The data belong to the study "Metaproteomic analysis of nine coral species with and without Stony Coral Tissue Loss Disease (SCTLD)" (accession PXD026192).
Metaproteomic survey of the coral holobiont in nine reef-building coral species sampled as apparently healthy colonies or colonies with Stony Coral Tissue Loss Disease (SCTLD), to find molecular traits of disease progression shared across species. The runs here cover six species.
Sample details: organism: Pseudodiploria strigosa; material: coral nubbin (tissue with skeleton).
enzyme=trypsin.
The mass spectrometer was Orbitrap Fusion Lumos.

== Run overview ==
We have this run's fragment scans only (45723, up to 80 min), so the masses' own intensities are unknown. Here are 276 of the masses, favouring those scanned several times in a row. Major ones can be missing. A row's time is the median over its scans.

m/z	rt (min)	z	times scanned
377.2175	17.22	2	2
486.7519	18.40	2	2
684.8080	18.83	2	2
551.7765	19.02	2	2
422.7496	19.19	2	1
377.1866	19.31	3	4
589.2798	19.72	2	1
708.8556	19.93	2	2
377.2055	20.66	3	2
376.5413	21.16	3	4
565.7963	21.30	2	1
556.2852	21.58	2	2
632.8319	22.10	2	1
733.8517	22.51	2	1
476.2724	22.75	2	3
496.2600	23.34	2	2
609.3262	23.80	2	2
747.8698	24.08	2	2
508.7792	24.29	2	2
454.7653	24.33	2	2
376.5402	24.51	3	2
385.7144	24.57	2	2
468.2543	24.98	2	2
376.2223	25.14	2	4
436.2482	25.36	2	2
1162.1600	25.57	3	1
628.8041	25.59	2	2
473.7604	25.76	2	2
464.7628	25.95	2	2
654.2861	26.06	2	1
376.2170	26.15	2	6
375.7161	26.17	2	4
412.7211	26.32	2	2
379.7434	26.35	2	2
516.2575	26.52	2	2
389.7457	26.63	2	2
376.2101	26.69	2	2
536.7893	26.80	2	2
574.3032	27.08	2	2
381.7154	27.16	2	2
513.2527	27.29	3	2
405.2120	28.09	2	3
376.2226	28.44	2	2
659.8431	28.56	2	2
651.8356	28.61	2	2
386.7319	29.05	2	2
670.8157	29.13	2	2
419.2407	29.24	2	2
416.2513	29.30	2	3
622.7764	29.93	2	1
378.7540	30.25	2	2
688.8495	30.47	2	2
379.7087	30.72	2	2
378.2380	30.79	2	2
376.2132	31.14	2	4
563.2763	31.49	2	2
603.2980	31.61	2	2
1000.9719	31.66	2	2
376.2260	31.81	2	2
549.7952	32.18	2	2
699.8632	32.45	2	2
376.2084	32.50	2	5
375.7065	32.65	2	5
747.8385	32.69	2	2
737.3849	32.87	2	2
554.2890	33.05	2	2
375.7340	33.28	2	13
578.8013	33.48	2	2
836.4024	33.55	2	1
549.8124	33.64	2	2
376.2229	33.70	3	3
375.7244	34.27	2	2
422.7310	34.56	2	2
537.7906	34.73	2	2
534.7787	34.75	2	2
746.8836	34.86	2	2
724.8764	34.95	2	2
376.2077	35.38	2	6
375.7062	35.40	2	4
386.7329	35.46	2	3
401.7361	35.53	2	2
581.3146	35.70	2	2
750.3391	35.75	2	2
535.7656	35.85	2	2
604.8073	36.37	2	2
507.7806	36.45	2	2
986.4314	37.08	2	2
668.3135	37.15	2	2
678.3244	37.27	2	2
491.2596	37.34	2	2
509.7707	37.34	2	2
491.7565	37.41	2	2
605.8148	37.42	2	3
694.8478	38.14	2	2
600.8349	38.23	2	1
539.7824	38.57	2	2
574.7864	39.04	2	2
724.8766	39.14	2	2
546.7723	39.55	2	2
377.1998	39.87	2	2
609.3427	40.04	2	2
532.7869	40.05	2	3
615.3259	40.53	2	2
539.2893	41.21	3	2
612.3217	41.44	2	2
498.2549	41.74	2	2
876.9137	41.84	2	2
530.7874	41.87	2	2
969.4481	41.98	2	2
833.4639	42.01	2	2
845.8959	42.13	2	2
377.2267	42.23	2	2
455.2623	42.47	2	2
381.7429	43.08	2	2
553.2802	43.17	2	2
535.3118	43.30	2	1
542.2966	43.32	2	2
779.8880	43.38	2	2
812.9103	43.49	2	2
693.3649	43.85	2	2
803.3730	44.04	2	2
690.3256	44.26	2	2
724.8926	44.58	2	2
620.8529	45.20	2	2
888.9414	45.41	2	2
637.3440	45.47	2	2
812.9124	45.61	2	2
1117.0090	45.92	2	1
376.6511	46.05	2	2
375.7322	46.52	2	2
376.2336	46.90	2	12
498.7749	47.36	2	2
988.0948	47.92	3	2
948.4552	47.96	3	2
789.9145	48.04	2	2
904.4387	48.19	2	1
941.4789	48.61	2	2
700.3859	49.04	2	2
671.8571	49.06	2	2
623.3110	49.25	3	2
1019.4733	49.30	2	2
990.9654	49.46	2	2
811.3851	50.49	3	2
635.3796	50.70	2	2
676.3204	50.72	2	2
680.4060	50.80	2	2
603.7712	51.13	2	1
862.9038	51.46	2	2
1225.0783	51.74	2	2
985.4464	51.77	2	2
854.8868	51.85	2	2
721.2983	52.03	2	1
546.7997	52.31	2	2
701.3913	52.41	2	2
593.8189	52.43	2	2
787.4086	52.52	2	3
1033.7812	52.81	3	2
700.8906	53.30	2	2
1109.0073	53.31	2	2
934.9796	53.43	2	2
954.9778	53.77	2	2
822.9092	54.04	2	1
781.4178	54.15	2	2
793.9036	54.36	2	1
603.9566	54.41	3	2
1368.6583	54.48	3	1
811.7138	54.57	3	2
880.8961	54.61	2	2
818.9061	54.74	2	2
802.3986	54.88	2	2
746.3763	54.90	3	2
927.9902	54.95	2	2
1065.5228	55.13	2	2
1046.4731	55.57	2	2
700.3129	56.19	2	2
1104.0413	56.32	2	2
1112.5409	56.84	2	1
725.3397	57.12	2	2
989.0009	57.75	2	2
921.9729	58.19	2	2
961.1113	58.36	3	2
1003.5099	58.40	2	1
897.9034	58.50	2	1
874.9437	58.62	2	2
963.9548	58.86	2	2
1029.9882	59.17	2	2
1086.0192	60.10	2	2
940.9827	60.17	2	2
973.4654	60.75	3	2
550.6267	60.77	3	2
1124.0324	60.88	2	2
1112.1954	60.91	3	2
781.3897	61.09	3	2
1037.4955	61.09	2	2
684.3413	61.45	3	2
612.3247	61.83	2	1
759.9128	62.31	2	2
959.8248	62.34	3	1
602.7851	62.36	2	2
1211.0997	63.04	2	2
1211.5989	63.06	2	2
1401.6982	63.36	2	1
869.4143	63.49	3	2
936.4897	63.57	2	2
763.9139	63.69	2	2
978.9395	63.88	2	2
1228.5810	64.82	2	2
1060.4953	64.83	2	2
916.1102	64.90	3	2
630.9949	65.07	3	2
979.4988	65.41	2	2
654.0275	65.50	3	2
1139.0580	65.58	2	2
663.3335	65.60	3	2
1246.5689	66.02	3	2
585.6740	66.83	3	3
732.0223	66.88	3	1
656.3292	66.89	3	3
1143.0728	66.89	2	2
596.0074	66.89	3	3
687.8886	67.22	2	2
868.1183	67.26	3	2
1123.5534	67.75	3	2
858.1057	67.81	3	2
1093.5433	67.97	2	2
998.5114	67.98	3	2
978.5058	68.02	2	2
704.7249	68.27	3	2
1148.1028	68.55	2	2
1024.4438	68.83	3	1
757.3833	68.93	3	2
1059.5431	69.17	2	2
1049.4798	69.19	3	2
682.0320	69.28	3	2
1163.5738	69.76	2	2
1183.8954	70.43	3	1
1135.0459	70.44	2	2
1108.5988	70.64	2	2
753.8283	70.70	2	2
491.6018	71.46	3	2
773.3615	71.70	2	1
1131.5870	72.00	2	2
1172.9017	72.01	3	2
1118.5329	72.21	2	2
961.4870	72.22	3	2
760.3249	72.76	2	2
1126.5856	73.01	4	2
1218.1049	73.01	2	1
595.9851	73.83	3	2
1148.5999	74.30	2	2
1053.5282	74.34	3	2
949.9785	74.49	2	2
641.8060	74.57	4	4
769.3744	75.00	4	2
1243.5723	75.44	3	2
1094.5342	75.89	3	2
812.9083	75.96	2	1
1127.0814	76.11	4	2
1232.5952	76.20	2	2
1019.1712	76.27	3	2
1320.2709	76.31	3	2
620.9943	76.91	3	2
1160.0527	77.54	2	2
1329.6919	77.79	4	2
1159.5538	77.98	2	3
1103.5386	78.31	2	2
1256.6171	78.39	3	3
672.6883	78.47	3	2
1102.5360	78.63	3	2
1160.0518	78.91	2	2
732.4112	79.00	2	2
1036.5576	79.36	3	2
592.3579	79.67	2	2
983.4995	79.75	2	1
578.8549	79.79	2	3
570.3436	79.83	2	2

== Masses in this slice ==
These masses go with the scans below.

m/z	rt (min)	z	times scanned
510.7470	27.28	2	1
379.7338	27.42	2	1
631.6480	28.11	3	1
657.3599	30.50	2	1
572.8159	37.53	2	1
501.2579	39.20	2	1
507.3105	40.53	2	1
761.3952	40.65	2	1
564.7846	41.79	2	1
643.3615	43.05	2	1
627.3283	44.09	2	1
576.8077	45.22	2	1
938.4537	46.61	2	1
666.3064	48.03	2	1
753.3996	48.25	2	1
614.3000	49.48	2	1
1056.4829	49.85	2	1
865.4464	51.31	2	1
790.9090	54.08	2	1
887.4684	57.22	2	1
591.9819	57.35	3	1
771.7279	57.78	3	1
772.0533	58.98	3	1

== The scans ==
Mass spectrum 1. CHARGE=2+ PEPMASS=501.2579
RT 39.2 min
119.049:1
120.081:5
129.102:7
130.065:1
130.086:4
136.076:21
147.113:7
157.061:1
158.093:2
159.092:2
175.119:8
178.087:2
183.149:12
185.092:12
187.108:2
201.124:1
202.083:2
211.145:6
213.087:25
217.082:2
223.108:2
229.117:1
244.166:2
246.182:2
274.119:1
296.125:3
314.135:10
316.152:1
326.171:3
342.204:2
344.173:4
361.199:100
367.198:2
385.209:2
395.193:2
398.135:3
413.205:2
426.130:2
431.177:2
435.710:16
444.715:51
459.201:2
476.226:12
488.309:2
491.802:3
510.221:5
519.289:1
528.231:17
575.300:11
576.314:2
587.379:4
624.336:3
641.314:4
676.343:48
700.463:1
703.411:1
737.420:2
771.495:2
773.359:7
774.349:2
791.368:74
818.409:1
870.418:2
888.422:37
Fragment ions:
ion	m/z
y1	175.119
y2	361.199
y3	476.226
y4	575.300
y5	676.343
y6	791.368
y7	888.422
y7 2+	444.715
b2	211.145
b3	326.171
b6	641.314
y1-NH3	158.093
y2-NH3	344.173
y3-NH3	459.201
y6-H2O	773.359
y6-NH3	774.349
y7-H2O	870.418
y7-H2O 2+	435.710
a2	183.149
internal PD-CO	185.092
internal TV	201.124
internal PD	213.087
internal DT	217.082
internal PDT-H2O	296.125
internal PDT	314.135
internal DTV	316.152
internal PDTV	413.205
internal DTVD	431.177
internal PDTVD	528.231
immonium W	159.092
Hits:
#1 IPDTVDWR, 50%
#2 LPDTVDWR, 50%
I/L variants: identical fragment masses.

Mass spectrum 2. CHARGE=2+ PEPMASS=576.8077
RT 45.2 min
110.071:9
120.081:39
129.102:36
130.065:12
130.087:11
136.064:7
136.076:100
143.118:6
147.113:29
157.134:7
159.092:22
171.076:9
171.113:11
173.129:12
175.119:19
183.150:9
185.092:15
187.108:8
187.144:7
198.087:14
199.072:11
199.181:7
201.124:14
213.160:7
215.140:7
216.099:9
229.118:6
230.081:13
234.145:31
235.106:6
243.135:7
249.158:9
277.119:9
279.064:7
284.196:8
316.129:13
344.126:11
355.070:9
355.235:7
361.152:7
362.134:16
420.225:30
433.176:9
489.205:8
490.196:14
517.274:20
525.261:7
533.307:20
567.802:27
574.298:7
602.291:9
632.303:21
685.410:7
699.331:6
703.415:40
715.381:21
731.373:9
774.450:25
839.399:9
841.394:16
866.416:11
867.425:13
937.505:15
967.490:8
Fragment ions:
ion	m/z
y1	147.113
y2	234.145
y3	420.225
y4	533.307
y6	703.415
y7	774.450
y8	937.505
b2	216.099
y1-H2O	129.102
y1-NH3	130.087
y6-H2O	685.410
b2-H2O	198.087
b2-NH3	199.072
b3-H2O	361.152
b3-NH3	362.134
b4-NH3	433.176
b5-H2O	489.205
b5-NH3	490.196
b6-H2O	602.291
b7-H2O	715.381
p-H2O 2+	567.802
internal GL-CO	143.118
internal GL	171.113
internal YA	235.106
internal GLL	284.196
internal AGLL	355.235
immonium Y	136.076
immonium W	159.092
Hits:
#1 QSYAGLLWSK, 99%

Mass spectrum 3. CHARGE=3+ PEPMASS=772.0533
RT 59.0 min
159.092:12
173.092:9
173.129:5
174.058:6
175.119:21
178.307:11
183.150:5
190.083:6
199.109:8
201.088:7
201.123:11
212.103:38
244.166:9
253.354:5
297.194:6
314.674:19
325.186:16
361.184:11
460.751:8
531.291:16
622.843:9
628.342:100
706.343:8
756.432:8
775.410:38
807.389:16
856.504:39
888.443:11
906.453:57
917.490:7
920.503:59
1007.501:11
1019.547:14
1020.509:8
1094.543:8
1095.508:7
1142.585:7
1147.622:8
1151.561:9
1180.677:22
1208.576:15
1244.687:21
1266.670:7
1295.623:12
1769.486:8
Fragment ions:
ion	m/z
y1	175.119
y3	361.184
y5	531.291
y6	628.342
y6 2+	314.674
y7	775.410
y9	1007.501
y10	1094.543
y11	1151.561
y12	1208.576
y13	1295.623
b6	706.343
b7	807.389
b8	906.453
b9	1019.547
b8-H2O	888.443
internal TV-CO	173.129
internal TV	201.123
Hits:
#1 KDLYAN[Deamidated]TVLSGGSTMFPGIADR, 90%

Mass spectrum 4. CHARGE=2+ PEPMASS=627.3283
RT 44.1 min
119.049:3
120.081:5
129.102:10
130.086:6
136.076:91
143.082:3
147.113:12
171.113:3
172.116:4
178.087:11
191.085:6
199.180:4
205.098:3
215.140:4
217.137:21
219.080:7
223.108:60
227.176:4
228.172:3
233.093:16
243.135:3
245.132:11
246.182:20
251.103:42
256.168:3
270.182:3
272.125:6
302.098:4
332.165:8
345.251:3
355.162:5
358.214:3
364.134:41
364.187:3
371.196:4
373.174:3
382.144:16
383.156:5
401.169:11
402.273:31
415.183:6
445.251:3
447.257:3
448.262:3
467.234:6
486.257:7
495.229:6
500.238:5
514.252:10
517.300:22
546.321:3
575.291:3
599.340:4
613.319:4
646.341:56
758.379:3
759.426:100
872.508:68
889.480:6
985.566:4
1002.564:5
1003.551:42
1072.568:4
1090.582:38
Fragment ions:
ion	m/z
y1	147.113
y2	246.182
y3	345.251
y4	402.273
y5	517.300
y6	646.341
y7	759.426
y8	872.508
y9	1003.551
y10	1090.582
b2	251.103
b3	382.144
b4	495.229
y1-H2O	129.102
y1-NH3	130.086
y2-H2O	228.172
y10-H2O	1072.568
b2-H2O	233.093
b3-H2O	364.134
a2	223.108
a4	467.234
internal SM-CO	191.085
internal LI-CO	199.180
internal IE-CO	215.140
internal ML-CO	217.137
internal SM	219.080
internal LI	227.176
internal IE	243.135
internal ML	245.132
internal GVV	256.168
internal DGV	272.125
internal EDG	302.098
internal SML	332.165
internal MLI	358.214
internal DGVV	371.196
internal EDGV	401.169
internal IEDG	415.183
internal SMLI	445.251
immonium Y	136.076
Hits:
#1 YSMLIEDGVVK, 99%

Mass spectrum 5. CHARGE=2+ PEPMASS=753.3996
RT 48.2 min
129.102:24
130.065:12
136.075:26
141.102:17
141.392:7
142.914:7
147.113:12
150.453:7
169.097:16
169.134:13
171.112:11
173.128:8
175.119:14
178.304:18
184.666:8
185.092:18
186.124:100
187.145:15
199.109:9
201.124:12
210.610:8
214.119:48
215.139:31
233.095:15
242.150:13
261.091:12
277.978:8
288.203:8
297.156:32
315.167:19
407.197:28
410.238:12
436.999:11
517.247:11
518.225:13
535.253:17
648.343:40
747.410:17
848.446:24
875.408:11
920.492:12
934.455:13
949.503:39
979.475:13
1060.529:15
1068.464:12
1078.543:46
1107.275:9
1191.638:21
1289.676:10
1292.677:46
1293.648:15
Fragment ions:
ion	m/z
y1	147.113
y3	407.197
y4	535.253
y5	648.343
y6	747.410
y7	848.446
y8	949.503
y9	1078.543
y10	1191.638
y11	1292.677
b2	214.119
b3	315.167
y1-H2O	129.102
y4-H2O	517.247
y4-NH3	518.225
y9-H2O	1060.529
b3-H2O	297.156
b4-H2O	410.238
a2	186.124
internal VT-CO	173.128
internal TL-CO	187.145
internal VT	201.124
internal TL	215.139
internal ME-CO	233.095
internal IQ	242.150
internal ME	261.091
Hits:
#1 NVTLETTVIQMEK, 99%

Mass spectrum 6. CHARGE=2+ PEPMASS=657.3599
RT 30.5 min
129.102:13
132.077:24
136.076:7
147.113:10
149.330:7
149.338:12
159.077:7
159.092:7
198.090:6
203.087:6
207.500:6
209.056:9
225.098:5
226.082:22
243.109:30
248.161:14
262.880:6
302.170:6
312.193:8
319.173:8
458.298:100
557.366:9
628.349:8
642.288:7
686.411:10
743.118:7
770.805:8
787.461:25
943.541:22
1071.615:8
Fragment ions:
ion	m/z
y1	147.113
y2	248.161
y4	458.298
y5	557.366
y6	686.411
y7	787.461
y9	943.541
y10	1071.615
b2	243.109
y1-H2O	129.102
b2-H2O	225.098
b2-NH3	226.082
internal PLT	312.193
Hits:
#1 NQQGVTEVPLTK, 99%

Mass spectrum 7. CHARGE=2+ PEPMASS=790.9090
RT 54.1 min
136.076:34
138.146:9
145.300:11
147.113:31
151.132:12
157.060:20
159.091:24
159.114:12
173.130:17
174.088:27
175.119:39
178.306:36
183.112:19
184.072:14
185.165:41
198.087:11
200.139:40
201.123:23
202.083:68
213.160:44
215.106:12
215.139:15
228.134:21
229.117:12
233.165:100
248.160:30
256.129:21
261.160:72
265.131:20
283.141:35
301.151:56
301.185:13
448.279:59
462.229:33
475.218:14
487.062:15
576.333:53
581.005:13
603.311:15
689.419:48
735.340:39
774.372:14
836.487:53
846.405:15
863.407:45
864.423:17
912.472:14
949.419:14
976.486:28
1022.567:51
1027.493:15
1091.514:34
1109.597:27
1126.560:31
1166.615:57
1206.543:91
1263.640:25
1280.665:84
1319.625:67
Fragment ions:
ion	m/z
y1	147.113
y2	248.160
y4	448.279
y5	576.333
y6	689.419
y7	836.487
y8	1022.567
y9	1109.597
y10	1166.615
y11	1280.665
b2	202.083
b3	301.151
y11-NH3	1263.640
b2-H2O	184.072
b3-H2O	283.141
a2	174.088
immonium W	159.091
Hits:
#1 NSVNGSWFIQSLTK, 99%

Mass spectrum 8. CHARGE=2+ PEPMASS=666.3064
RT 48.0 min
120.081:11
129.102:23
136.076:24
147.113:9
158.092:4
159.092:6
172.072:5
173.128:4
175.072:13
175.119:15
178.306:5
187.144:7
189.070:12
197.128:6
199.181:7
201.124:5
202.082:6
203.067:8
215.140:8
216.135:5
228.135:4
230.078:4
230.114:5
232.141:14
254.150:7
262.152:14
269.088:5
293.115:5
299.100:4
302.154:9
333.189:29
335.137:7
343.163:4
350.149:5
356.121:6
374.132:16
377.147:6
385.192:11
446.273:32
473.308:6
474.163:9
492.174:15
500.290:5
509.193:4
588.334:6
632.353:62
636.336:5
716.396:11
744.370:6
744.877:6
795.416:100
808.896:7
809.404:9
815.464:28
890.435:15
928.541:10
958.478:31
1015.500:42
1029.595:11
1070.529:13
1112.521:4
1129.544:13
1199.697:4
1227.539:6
Fragment ions:
ion	m/z
y1	175.119
y2	232.141
y3	333.189
y4	446.273
y5	632.353
y6	795.416
y7	958.478
y8	1015.500
y9	1129.544
b2	203.067
b4	374.132
y1-NH3	158.092
y9-NH3	1112.521
b3-H2O	299.100
b4-H2O	356.121
a2	175.072
internal NG	172.072
internal IT-CO	187.144
internal IT-H2O	197.128
internal SN	202.082
internal IT	215.140
internal NGY	335.137
internal YW	350.149
immonium Y	136.076
immonium W	159.092
Hits:
#1 DSNGYYWITGR, 99%

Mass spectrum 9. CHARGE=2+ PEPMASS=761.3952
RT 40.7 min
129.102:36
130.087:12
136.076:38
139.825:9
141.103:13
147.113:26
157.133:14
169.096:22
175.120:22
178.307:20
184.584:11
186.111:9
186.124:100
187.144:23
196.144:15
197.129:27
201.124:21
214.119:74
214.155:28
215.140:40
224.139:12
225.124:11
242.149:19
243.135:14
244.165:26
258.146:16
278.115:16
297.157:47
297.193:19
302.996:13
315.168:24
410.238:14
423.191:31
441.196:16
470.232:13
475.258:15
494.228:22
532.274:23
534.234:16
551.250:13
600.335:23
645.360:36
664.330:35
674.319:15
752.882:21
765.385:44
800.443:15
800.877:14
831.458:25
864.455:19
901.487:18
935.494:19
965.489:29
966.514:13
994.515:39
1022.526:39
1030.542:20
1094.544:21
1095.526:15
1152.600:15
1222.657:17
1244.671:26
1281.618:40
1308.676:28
Against scan 5, the neutral mass is about 15.99 Da heavier. The peaks in common include that scan's b2, b3 and y1. Moved by the same mass: that scan's y3 to 423.191, y4 to 551.250, y5 to 664.330, y7 to 864.455, y8 to 965.489.
Fragment ions:
ion	m/z
y1	147.113
y3	423.191
y4	551.250
y5	664.330
y7	864.455
y8	965.489
y9	1094.544
y11	1308.676
b2	214.119
b3	315.168
y1-H2O	129.102
y1-NH3	130.087
y2-H2O	258.146
y5-CH4SO	600.335
y9-CH4SO	1030.542
y11-CH4SO	1244.671
b3-H2O	297.157
b4-H2O	410.238
a2	186.124
p-NH3 2+	752.882
Hits:
#1 NVTLETTVIQM[Oxidation]EK, 98%

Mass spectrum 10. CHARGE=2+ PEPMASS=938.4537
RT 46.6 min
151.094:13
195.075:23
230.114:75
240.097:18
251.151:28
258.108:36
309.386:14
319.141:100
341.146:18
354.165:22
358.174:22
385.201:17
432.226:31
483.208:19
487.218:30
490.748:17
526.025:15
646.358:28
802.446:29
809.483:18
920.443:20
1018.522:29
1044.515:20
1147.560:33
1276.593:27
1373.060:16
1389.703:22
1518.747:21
Fragment ions:
ion	m/z
y2	319.141
y3	432.226
y5	646.358
y7	802.446
y9	1018.522
y10	1147.560
y11	1276.593
y12	1389.703
y13	1518.747
b2	230.114
b3	358.174
b4	487.218
b3-NH3	341.146
internal QE-H2O	240.097
internal IH	251.151
internal QE	258.108
Hits:
#1 TQQELEESEGVTIIHY, 99%

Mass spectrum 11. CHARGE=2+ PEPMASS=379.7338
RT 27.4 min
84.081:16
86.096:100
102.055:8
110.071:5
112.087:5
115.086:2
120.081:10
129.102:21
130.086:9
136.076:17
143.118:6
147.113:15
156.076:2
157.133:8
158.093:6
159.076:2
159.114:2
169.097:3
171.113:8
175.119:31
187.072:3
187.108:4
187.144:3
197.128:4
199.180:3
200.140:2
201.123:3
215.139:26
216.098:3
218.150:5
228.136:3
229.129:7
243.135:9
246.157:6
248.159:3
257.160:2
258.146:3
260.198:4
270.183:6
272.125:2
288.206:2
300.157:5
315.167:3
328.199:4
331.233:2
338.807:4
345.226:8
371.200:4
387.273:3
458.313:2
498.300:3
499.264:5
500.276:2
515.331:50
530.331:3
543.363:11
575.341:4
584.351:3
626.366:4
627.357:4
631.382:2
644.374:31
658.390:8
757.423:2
Fragment ions:
ion	m/z
y1	175.119
y2	246.157
y3	345.226
y4	458.313
y5	515.331
y6	644.374
b2	243.135
b3	300.157
y1-NH3	158.093
y2-NH3	229.129
y3-NH3	328.199
y5-NH3	498.300
y6-H2O	626.366
a2	215.139
internal GL-CO	143.118
internal EG-CO	159.076
internal GL	171.113
internal EG	187.072
internal GLV	270.183
immonium L/I	86.096
immonium E	102.055
immonium R-NH3	112.087
Hits:
#1 LEGLVAR at M+1, 50%
#2 IEGIVAR at M+1, 50%
I/L variants: identical fragment masses.

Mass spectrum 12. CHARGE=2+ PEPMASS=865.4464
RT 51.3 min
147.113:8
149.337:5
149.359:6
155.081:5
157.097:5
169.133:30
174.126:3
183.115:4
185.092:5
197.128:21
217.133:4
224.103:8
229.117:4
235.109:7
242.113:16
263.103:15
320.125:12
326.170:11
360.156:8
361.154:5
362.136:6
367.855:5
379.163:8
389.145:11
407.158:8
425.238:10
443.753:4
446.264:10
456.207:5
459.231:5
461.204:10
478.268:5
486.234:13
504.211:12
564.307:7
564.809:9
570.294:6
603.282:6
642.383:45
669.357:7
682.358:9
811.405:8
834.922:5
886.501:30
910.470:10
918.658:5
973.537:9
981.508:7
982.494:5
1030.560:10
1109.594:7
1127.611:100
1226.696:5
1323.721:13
Fragment ions:
ion	m/z
y1	147.113
y4	446.264
y6	642.383
y8	886.501
y8 2+	443.753
y9	973.537
y10	1030.560
y11	1127.611
y11 2+	564.307
y12	1226.696
y13	1323.721
b2	263.103
b3	320.125
b4	407.158
b5	504.211
b6	603.282
y9-H2O 2+	478.268
y11-H2O	1109.594
b4-H2O	389.145
a2	235.109
a4	379.163
internal PG	155.081
internal SP-CO	157.097
internal PV-CO	169.133
internal SP	185.092
internal PV	197.128
internal GSP-H2O	224.103
internal VE	229.117
internal GSP	242.113
internal PVE	326.170
internal PVEV	425.238
internal PGSPF	486.234
internal PFPVE	570.294
internal PFPVEV	669.357
y11 2+ isotope	564.809
Hits:
#1 FDGSPVPGSPFPVEVAK, 99%

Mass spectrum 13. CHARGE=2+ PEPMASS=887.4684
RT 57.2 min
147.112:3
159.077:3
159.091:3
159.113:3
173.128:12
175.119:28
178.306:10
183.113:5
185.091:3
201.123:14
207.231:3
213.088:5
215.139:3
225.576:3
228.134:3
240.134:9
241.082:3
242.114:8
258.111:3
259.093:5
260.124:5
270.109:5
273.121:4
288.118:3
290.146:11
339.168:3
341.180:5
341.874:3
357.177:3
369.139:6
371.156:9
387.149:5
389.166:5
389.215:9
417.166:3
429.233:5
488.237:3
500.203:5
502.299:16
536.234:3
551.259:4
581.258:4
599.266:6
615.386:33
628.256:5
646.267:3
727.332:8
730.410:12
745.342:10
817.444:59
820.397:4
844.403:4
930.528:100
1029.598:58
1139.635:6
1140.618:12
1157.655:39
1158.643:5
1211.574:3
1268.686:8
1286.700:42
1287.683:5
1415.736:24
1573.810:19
Fragment ions:
ion	m/z
y1	175.119
y2	290.146
y3	389.215
y4	502.299
y5	615.386
y6	730.410
y7	817.444
y8	930.528
y9	1029.598
y10	1157.655
y11	1286.700
y12	1415.736
y14	1573.810
b2	201.123
b5	488.237
b7	745.342
b8	844.403
y2-NH3	273.121
y10-H2O	1139.635
y10-NH3	1140.618
y11-H2O	1268.686
b2-H2O	183.113
b3-H2O	240.134
b4-H2O	341.180
b6-H2O	599.266
b7-H2O	727.332
a2	173.128
internal TG	159.077
internal QV	228.134
internal EE-H2O	241.082
internal TGT-H2O	242.114
internal EQ	258.111
internal EE	259.093
internal TGT	260.124
internal GTE-H2O	270.109
internal GTE	288.118
internal EQV-H2O	339.168
internal EQV	357.177
internal EEQ-H2O	369.139
internal EEQ	387.149
internal TGTE	389.166
internal GTEE	417.166
internal LSDI	429.233
Hits:
#1 VTGTEEQVLSDILVDR, 99%

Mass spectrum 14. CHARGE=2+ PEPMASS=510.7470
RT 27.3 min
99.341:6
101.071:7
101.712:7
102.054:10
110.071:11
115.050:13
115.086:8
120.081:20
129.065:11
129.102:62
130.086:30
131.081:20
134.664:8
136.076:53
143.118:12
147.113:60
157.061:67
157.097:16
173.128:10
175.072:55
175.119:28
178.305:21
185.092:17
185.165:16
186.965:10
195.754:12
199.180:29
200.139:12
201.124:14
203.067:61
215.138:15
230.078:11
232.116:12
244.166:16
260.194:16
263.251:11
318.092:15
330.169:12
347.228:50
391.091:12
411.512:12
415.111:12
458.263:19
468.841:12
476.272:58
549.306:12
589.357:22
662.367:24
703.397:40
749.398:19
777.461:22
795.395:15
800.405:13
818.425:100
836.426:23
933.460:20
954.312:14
Fragment ions:
ion	m/z
y1	147.113
y2	260.194
y3	347.228
y4	476.272
y5	589.357
y6	703.397
y7	818.425
y8	933.460
b2	203.067
b3	318.092
y1-H2O	129.102
y1-NH3	130.086
y4-H2O	458.263
y7-H2O	800.405
b4-NH3	415.111
a2	175.072
internal SL-CO	173.128
internal SL	201.124
internal DN	230.078
immonium E	102.054
Hits:
#1 SDDNLESLK, 99%

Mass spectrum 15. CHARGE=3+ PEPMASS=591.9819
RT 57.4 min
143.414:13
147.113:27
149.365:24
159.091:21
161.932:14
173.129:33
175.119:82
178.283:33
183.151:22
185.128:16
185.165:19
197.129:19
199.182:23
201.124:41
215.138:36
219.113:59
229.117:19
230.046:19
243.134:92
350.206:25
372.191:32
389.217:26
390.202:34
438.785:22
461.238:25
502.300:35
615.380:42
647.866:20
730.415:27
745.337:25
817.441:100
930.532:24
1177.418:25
Same neutral mass as scan 13, in a different charge state and at about the same time. Shared peaks include that scan's b7, y1, y3, y4, y5, y6, y7 and y8.
Fragment ions:
ion	m/z
y1	175.119
y3	389.217
y4	502.300
y5	615.380
y6	730.415
y7	817.441
y8	930.532
b2	201.124
b7	745.337
y3-NH3	372.191
a2	173.129
internal DI	229.117
Hits:
#1 VTGTEEQVLSDILVDR, 99%

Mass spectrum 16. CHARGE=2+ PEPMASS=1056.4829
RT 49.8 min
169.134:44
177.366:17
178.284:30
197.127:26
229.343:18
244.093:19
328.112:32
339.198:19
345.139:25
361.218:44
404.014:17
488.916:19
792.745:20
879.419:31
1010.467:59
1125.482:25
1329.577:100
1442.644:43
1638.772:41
Fragment ions:
ion	m/z
y3	361.218
y9	879.419
y10	1010.467
y11	1125.482
y13	1329.577
y14	1442.644
y16	1638.772
b3-H2O	328.112
internal PV-CO	169.134
internal PV	197.127
internal DQ	244.093
internal TDQ	345.139
Hits:
#1 ETDQPVIGFDMGGTSTDVSR, 90%

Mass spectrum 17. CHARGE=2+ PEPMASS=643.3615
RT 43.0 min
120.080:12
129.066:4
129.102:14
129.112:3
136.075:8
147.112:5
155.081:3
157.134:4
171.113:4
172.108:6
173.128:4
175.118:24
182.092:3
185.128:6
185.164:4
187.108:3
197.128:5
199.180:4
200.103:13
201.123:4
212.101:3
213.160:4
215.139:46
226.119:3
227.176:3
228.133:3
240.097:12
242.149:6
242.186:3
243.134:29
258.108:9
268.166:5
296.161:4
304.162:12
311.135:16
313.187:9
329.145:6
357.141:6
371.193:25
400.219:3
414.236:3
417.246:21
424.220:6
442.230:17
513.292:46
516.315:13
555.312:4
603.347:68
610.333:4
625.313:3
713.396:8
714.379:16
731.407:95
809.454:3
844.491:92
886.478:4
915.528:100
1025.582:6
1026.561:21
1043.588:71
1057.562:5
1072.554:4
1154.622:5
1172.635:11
Fragment ions:
ion	m/z
y1	175.118
y2	304.162
y3	417.246
y4	516.315
y5	603.347
y6	731.407
y7	844.491
y8	915.528
y9	1043.588
y10	1172.635
b2	243.134
b3	371.193
b4	442.230
b5	555.312
y3-NH3	400.219
y6-H2O	713.396
y6-NH3	714.379
y7-NH3 2+	414.236
y9-H2O	1025.582
y9-NH3	1026.561
y9-H2O 2+	513.292
y10-H2O	1154.622
b4-H2O	424.220
a2	215.139
internal AL-CO	157.134
internal QA-CO	172.108
internal AL	185.128
internal VL-CO	185.164
internal SV	187.108
internal QA	200.103
internal VL	213.160
internal EQ-H2O	240.097
internal LQ	242.149
internal EQ	258.108
internal EQA-H2O	311.135
internal QAL	313.187
internal EQA	329.145
Hits:
#1 LEQALQSVLER, 99%

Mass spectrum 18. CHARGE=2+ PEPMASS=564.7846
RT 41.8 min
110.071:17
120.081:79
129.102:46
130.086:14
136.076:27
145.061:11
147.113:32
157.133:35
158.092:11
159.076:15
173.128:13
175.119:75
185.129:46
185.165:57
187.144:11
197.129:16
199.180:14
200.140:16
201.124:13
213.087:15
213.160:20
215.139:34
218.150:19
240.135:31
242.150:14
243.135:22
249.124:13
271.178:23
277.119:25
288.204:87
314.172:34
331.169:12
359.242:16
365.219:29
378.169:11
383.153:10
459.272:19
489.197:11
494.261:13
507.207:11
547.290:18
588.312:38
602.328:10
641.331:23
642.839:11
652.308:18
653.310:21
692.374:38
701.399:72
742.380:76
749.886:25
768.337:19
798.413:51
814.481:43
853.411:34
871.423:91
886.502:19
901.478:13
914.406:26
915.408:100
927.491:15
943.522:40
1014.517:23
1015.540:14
Fragment ions:
ion	m/z
y1	147.113
y2	218.150
y3	365.219
y4	494.261
y5	641.331
y6	742.380
y7	871.423
b2	145.061
y1-H2O	129.102
y1-NH3	130.086
y2-H2O	200.140
y2-NH3	201.124
y7-H2O	853.411
b3-H2O	240.135
internal ETF	378.169
internal ETFE	507.207
immonium F	120.081
Hits:
#1 GSLETFEFAK, 99%

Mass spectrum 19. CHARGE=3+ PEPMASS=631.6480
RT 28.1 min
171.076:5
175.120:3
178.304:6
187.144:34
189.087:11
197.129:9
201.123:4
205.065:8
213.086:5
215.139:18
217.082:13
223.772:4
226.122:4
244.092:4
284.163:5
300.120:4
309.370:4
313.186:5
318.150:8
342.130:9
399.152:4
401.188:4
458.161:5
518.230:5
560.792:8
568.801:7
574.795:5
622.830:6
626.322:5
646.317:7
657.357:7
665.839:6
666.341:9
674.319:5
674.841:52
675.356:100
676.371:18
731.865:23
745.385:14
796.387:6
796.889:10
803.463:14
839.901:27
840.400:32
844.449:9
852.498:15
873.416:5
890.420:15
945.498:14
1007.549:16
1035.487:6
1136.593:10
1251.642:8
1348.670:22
Fragment ions:
ion	m/z
y7	675.356
y8	803.463
y10	1007.549
y11	1136.593
y11 2+	568.801
y12	1251.642
y12 2+	626.322
y13	1348.670
y13 2+	674.841
y14 2+	731.865
y15 2+	796.387
y16 2+	839.901
y17 2+	890.420
b2	215.139
y7-H2O	657.357
y13-H2O 2+	665.839
b2-H2O	197.129
b3-H2O	284.163
a2	187.144
internal TS-H2O	171.076
internal TS	189.087
internal TV	201.123
internal PD	213.086
internal SE	217.082
internal EN	244.092
internal KPS	313.186
internal PDE	342.130
internal PDEG	399.152
internal PDEGFK	674.319
y13-H2O 2+ isotope	666.341
y15 2+ isotope	796.889
y16 2+ isotope	840.400
Hits:
#1 ITSENPDEGFKPSSGTVK, 99%

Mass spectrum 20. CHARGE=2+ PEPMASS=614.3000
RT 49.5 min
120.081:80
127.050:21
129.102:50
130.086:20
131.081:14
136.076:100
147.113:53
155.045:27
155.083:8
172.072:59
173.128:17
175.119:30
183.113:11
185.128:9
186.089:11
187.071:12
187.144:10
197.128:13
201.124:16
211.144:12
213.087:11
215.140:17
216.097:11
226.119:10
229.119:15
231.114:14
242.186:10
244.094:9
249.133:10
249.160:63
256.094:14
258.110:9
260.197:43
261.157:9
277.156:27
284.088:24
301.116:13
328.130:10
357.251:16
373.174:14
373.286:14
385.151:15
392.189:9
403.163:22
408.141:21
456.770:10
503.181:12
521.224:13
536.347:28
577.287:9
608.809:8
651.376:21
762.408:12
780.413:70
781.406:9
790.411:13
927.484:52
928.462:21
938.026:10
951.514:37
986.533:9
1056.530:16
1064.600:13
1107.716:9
Fragment ions:
ion	m/z
y1	147.113
y2	260.197
y3	373.286
y4	536.347
y5	651.376
y6	780.413
y7	927.484
y8	1056.530
b2	172.072
b3	301.116
y1-H2O	129.102
y1-NH3	130.086
y2-H2O	242.186
y6-H2O	762.408
b2-NH3	155.045
b3-NH3	284.088
internal NE-CO	216.097
internal NE	244.094
internal YL-CO	249.160
internal YL	277.156
internal EDY	408.141
internal EDYL	521.224
immonium F	120.081
immonium Y	136.076
Hits:
#1 GNEFEDYLLK, 99%

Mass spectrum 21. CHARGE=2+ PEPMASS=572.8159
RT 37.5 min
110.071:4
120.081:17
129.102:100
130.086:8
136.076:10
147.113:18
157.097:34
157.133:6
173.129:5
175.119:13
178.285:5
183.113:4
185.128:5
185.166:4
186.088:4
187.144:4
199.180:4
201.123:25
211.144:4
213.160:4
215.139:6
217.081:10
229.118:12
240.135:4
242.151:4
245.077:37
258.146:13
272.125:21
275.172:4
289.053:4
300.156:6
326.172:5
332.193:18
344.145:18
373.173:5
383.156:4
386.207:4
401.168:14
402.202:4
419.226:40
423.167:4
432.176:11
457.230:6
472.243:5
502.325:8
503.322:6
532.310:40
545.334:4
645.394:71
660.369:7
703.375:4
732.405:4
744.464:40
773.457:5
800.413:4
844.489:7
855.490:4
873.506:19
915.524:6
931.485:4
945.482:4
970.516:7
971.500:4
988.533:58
Fragment ions:
ion	m/z
y1	147.113
y2	275.172
y3	332.193
y4	419.226
y5	532.310
y6	645.394
y7	744.464
y8	873.506
y9	988.533
b2	157.097
b3	272.125
b4	401.168
y1-NH3	130.086
y2-NH3	258.146
y4-NH3	402.202
y8-H2O	855.490
y9-H2O	970.516
y9-NH3	971.500
b4-H2O	383.156
a2	129.102
a4	373.173
internal IS-CO	173.129
internal IS-H2O	183.113
internal VL-CO	185.166
internal GQ	186.088
internal IS	201.123
internal VL	213.160
internal DE-CO	217.081
internal EV	229.118
internal DE	245.077
internal VDE	344.145
internal ISGQ	386.207
internal DEVL	457.230
Hits:
#1 GVDEVLISGQK, 99%

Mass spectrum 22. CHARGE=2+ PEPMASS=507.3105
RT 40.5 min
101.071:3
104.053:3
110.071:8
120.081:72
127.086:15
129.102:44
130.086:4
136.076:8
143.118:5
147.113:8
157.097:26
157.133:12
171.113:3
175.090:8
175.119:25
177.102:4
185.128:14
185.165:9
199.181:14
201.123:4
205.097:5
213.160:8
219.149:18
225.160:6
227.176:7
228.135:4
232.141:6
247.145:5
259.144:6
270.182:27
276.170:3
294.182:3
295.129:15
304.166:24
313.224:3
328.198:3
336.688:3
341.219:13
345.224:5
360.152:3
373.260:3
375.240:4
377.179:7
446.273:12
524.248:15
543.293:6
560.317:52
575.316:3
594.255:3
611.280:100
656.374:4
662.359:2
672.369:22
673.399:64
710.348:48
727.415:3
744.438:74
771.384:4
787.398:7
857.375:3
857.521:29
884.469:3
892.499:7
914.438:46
Fragment ions:
ion	m/z
y1	175.119
y2	232.141
y3	345.224
y4	446.273
y5	560.317
y6	673.399
y7	744.438
y8	857.521
b2	157.097
b3	270.182
b4	341.219
y3-NH3	328.198
y5-NH3	543.293
y6-NH3	656.374
y7-NH3	727.415
a2	129.102
a4	313.224
internal LG-CO	143.118
internal IA-CO	157.133
internal LG	171.113
internal IA	185.128
internal VI-CO	185.165
internal VI	213.160
internal IN	228.135
Hits:
#1 GVIAINTLGR, 50%
#2 GVLAINTLGR, 50%
I/L variants: identical fragment masses.

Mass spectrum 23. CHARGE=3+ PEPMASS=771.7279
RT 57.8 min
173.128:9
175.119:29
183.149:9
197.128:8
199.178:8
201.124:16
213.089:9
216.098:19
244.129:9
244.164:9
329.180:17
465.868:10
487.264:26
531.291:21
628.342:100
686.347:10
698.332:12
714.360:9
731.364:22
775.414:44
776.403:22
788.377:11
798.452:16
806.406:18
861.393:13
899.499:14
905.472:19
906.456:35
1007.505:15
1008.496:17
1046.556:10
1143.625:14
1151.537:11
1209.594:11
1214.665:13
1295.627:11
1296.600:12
Relative to scan 3, this peptide measures about 0.98 Da lighter. Shared peaks include scan 3's y1, y5, y6, y7, y9, y11 and y13. Moved by the same mass: that scan's b7 to 806.406, b8 to 905.472.
Fragment ions:
ion	m/z
y1	175.119
y5	531.291
y6	628.342
y7	775.414
y8	906.456
y9	1007.505
y11	1151.537
y13	1295.627
b2	244.129
b7	806.406
b8	905.472
internal TV-CO	173.128
internal TV	201.124
internal NT	216.098
Hits:
#1 KDLYANTVLSGGSTMFPGIADR, 99%

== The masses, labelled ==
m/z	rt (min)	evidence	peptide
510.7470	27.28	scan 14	SDDNLESLK
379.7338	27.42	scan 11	LEGLVAR at M+1 (I or L uncertain)
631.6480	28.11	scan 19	ITSENPDEGFKPSSGTVK
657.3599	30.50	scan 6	NQQGVTEVPLTK
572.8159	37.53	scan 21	GVDEVLISGQK
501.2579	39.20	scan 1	IPDTVDWR (I or L uncertain)
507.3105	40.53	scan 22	GVIAINTLGR (I or L uncertain)
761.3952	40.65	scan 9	NVTLETTVIQM[Oxidation]EK
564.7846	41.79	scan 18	GSLETFEFAK
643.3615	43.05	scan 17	LEQALQSVLER
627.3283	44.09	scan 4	YSMLIEDGVVK
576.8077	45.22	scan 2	QSYAGLLWSK
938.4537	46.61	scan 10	TQQELEESEGVTIIHY
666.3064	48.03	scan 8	DSNGYYWITGR
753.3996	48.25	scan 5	NVTLETTVIQMEK
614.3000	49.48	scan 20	GNEFEDYLLK
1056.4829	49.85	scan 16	ETDQPVIGFDMGGTSTDVSR
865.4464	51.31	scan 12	FDGSPVPGSPFPVEVAK
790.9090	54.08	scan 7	NSVNGSWFIQSLTK
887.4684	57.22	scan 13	VTGTEEQVLSDILVDR
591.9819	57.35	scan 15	VTGTEEQVLSDILVDR
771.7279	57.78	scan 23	KDLYANTVLSGGSTMFPGIADR
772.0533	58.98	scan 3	KDLYAN[Deamidated]TVLSGGSTMFPGIADR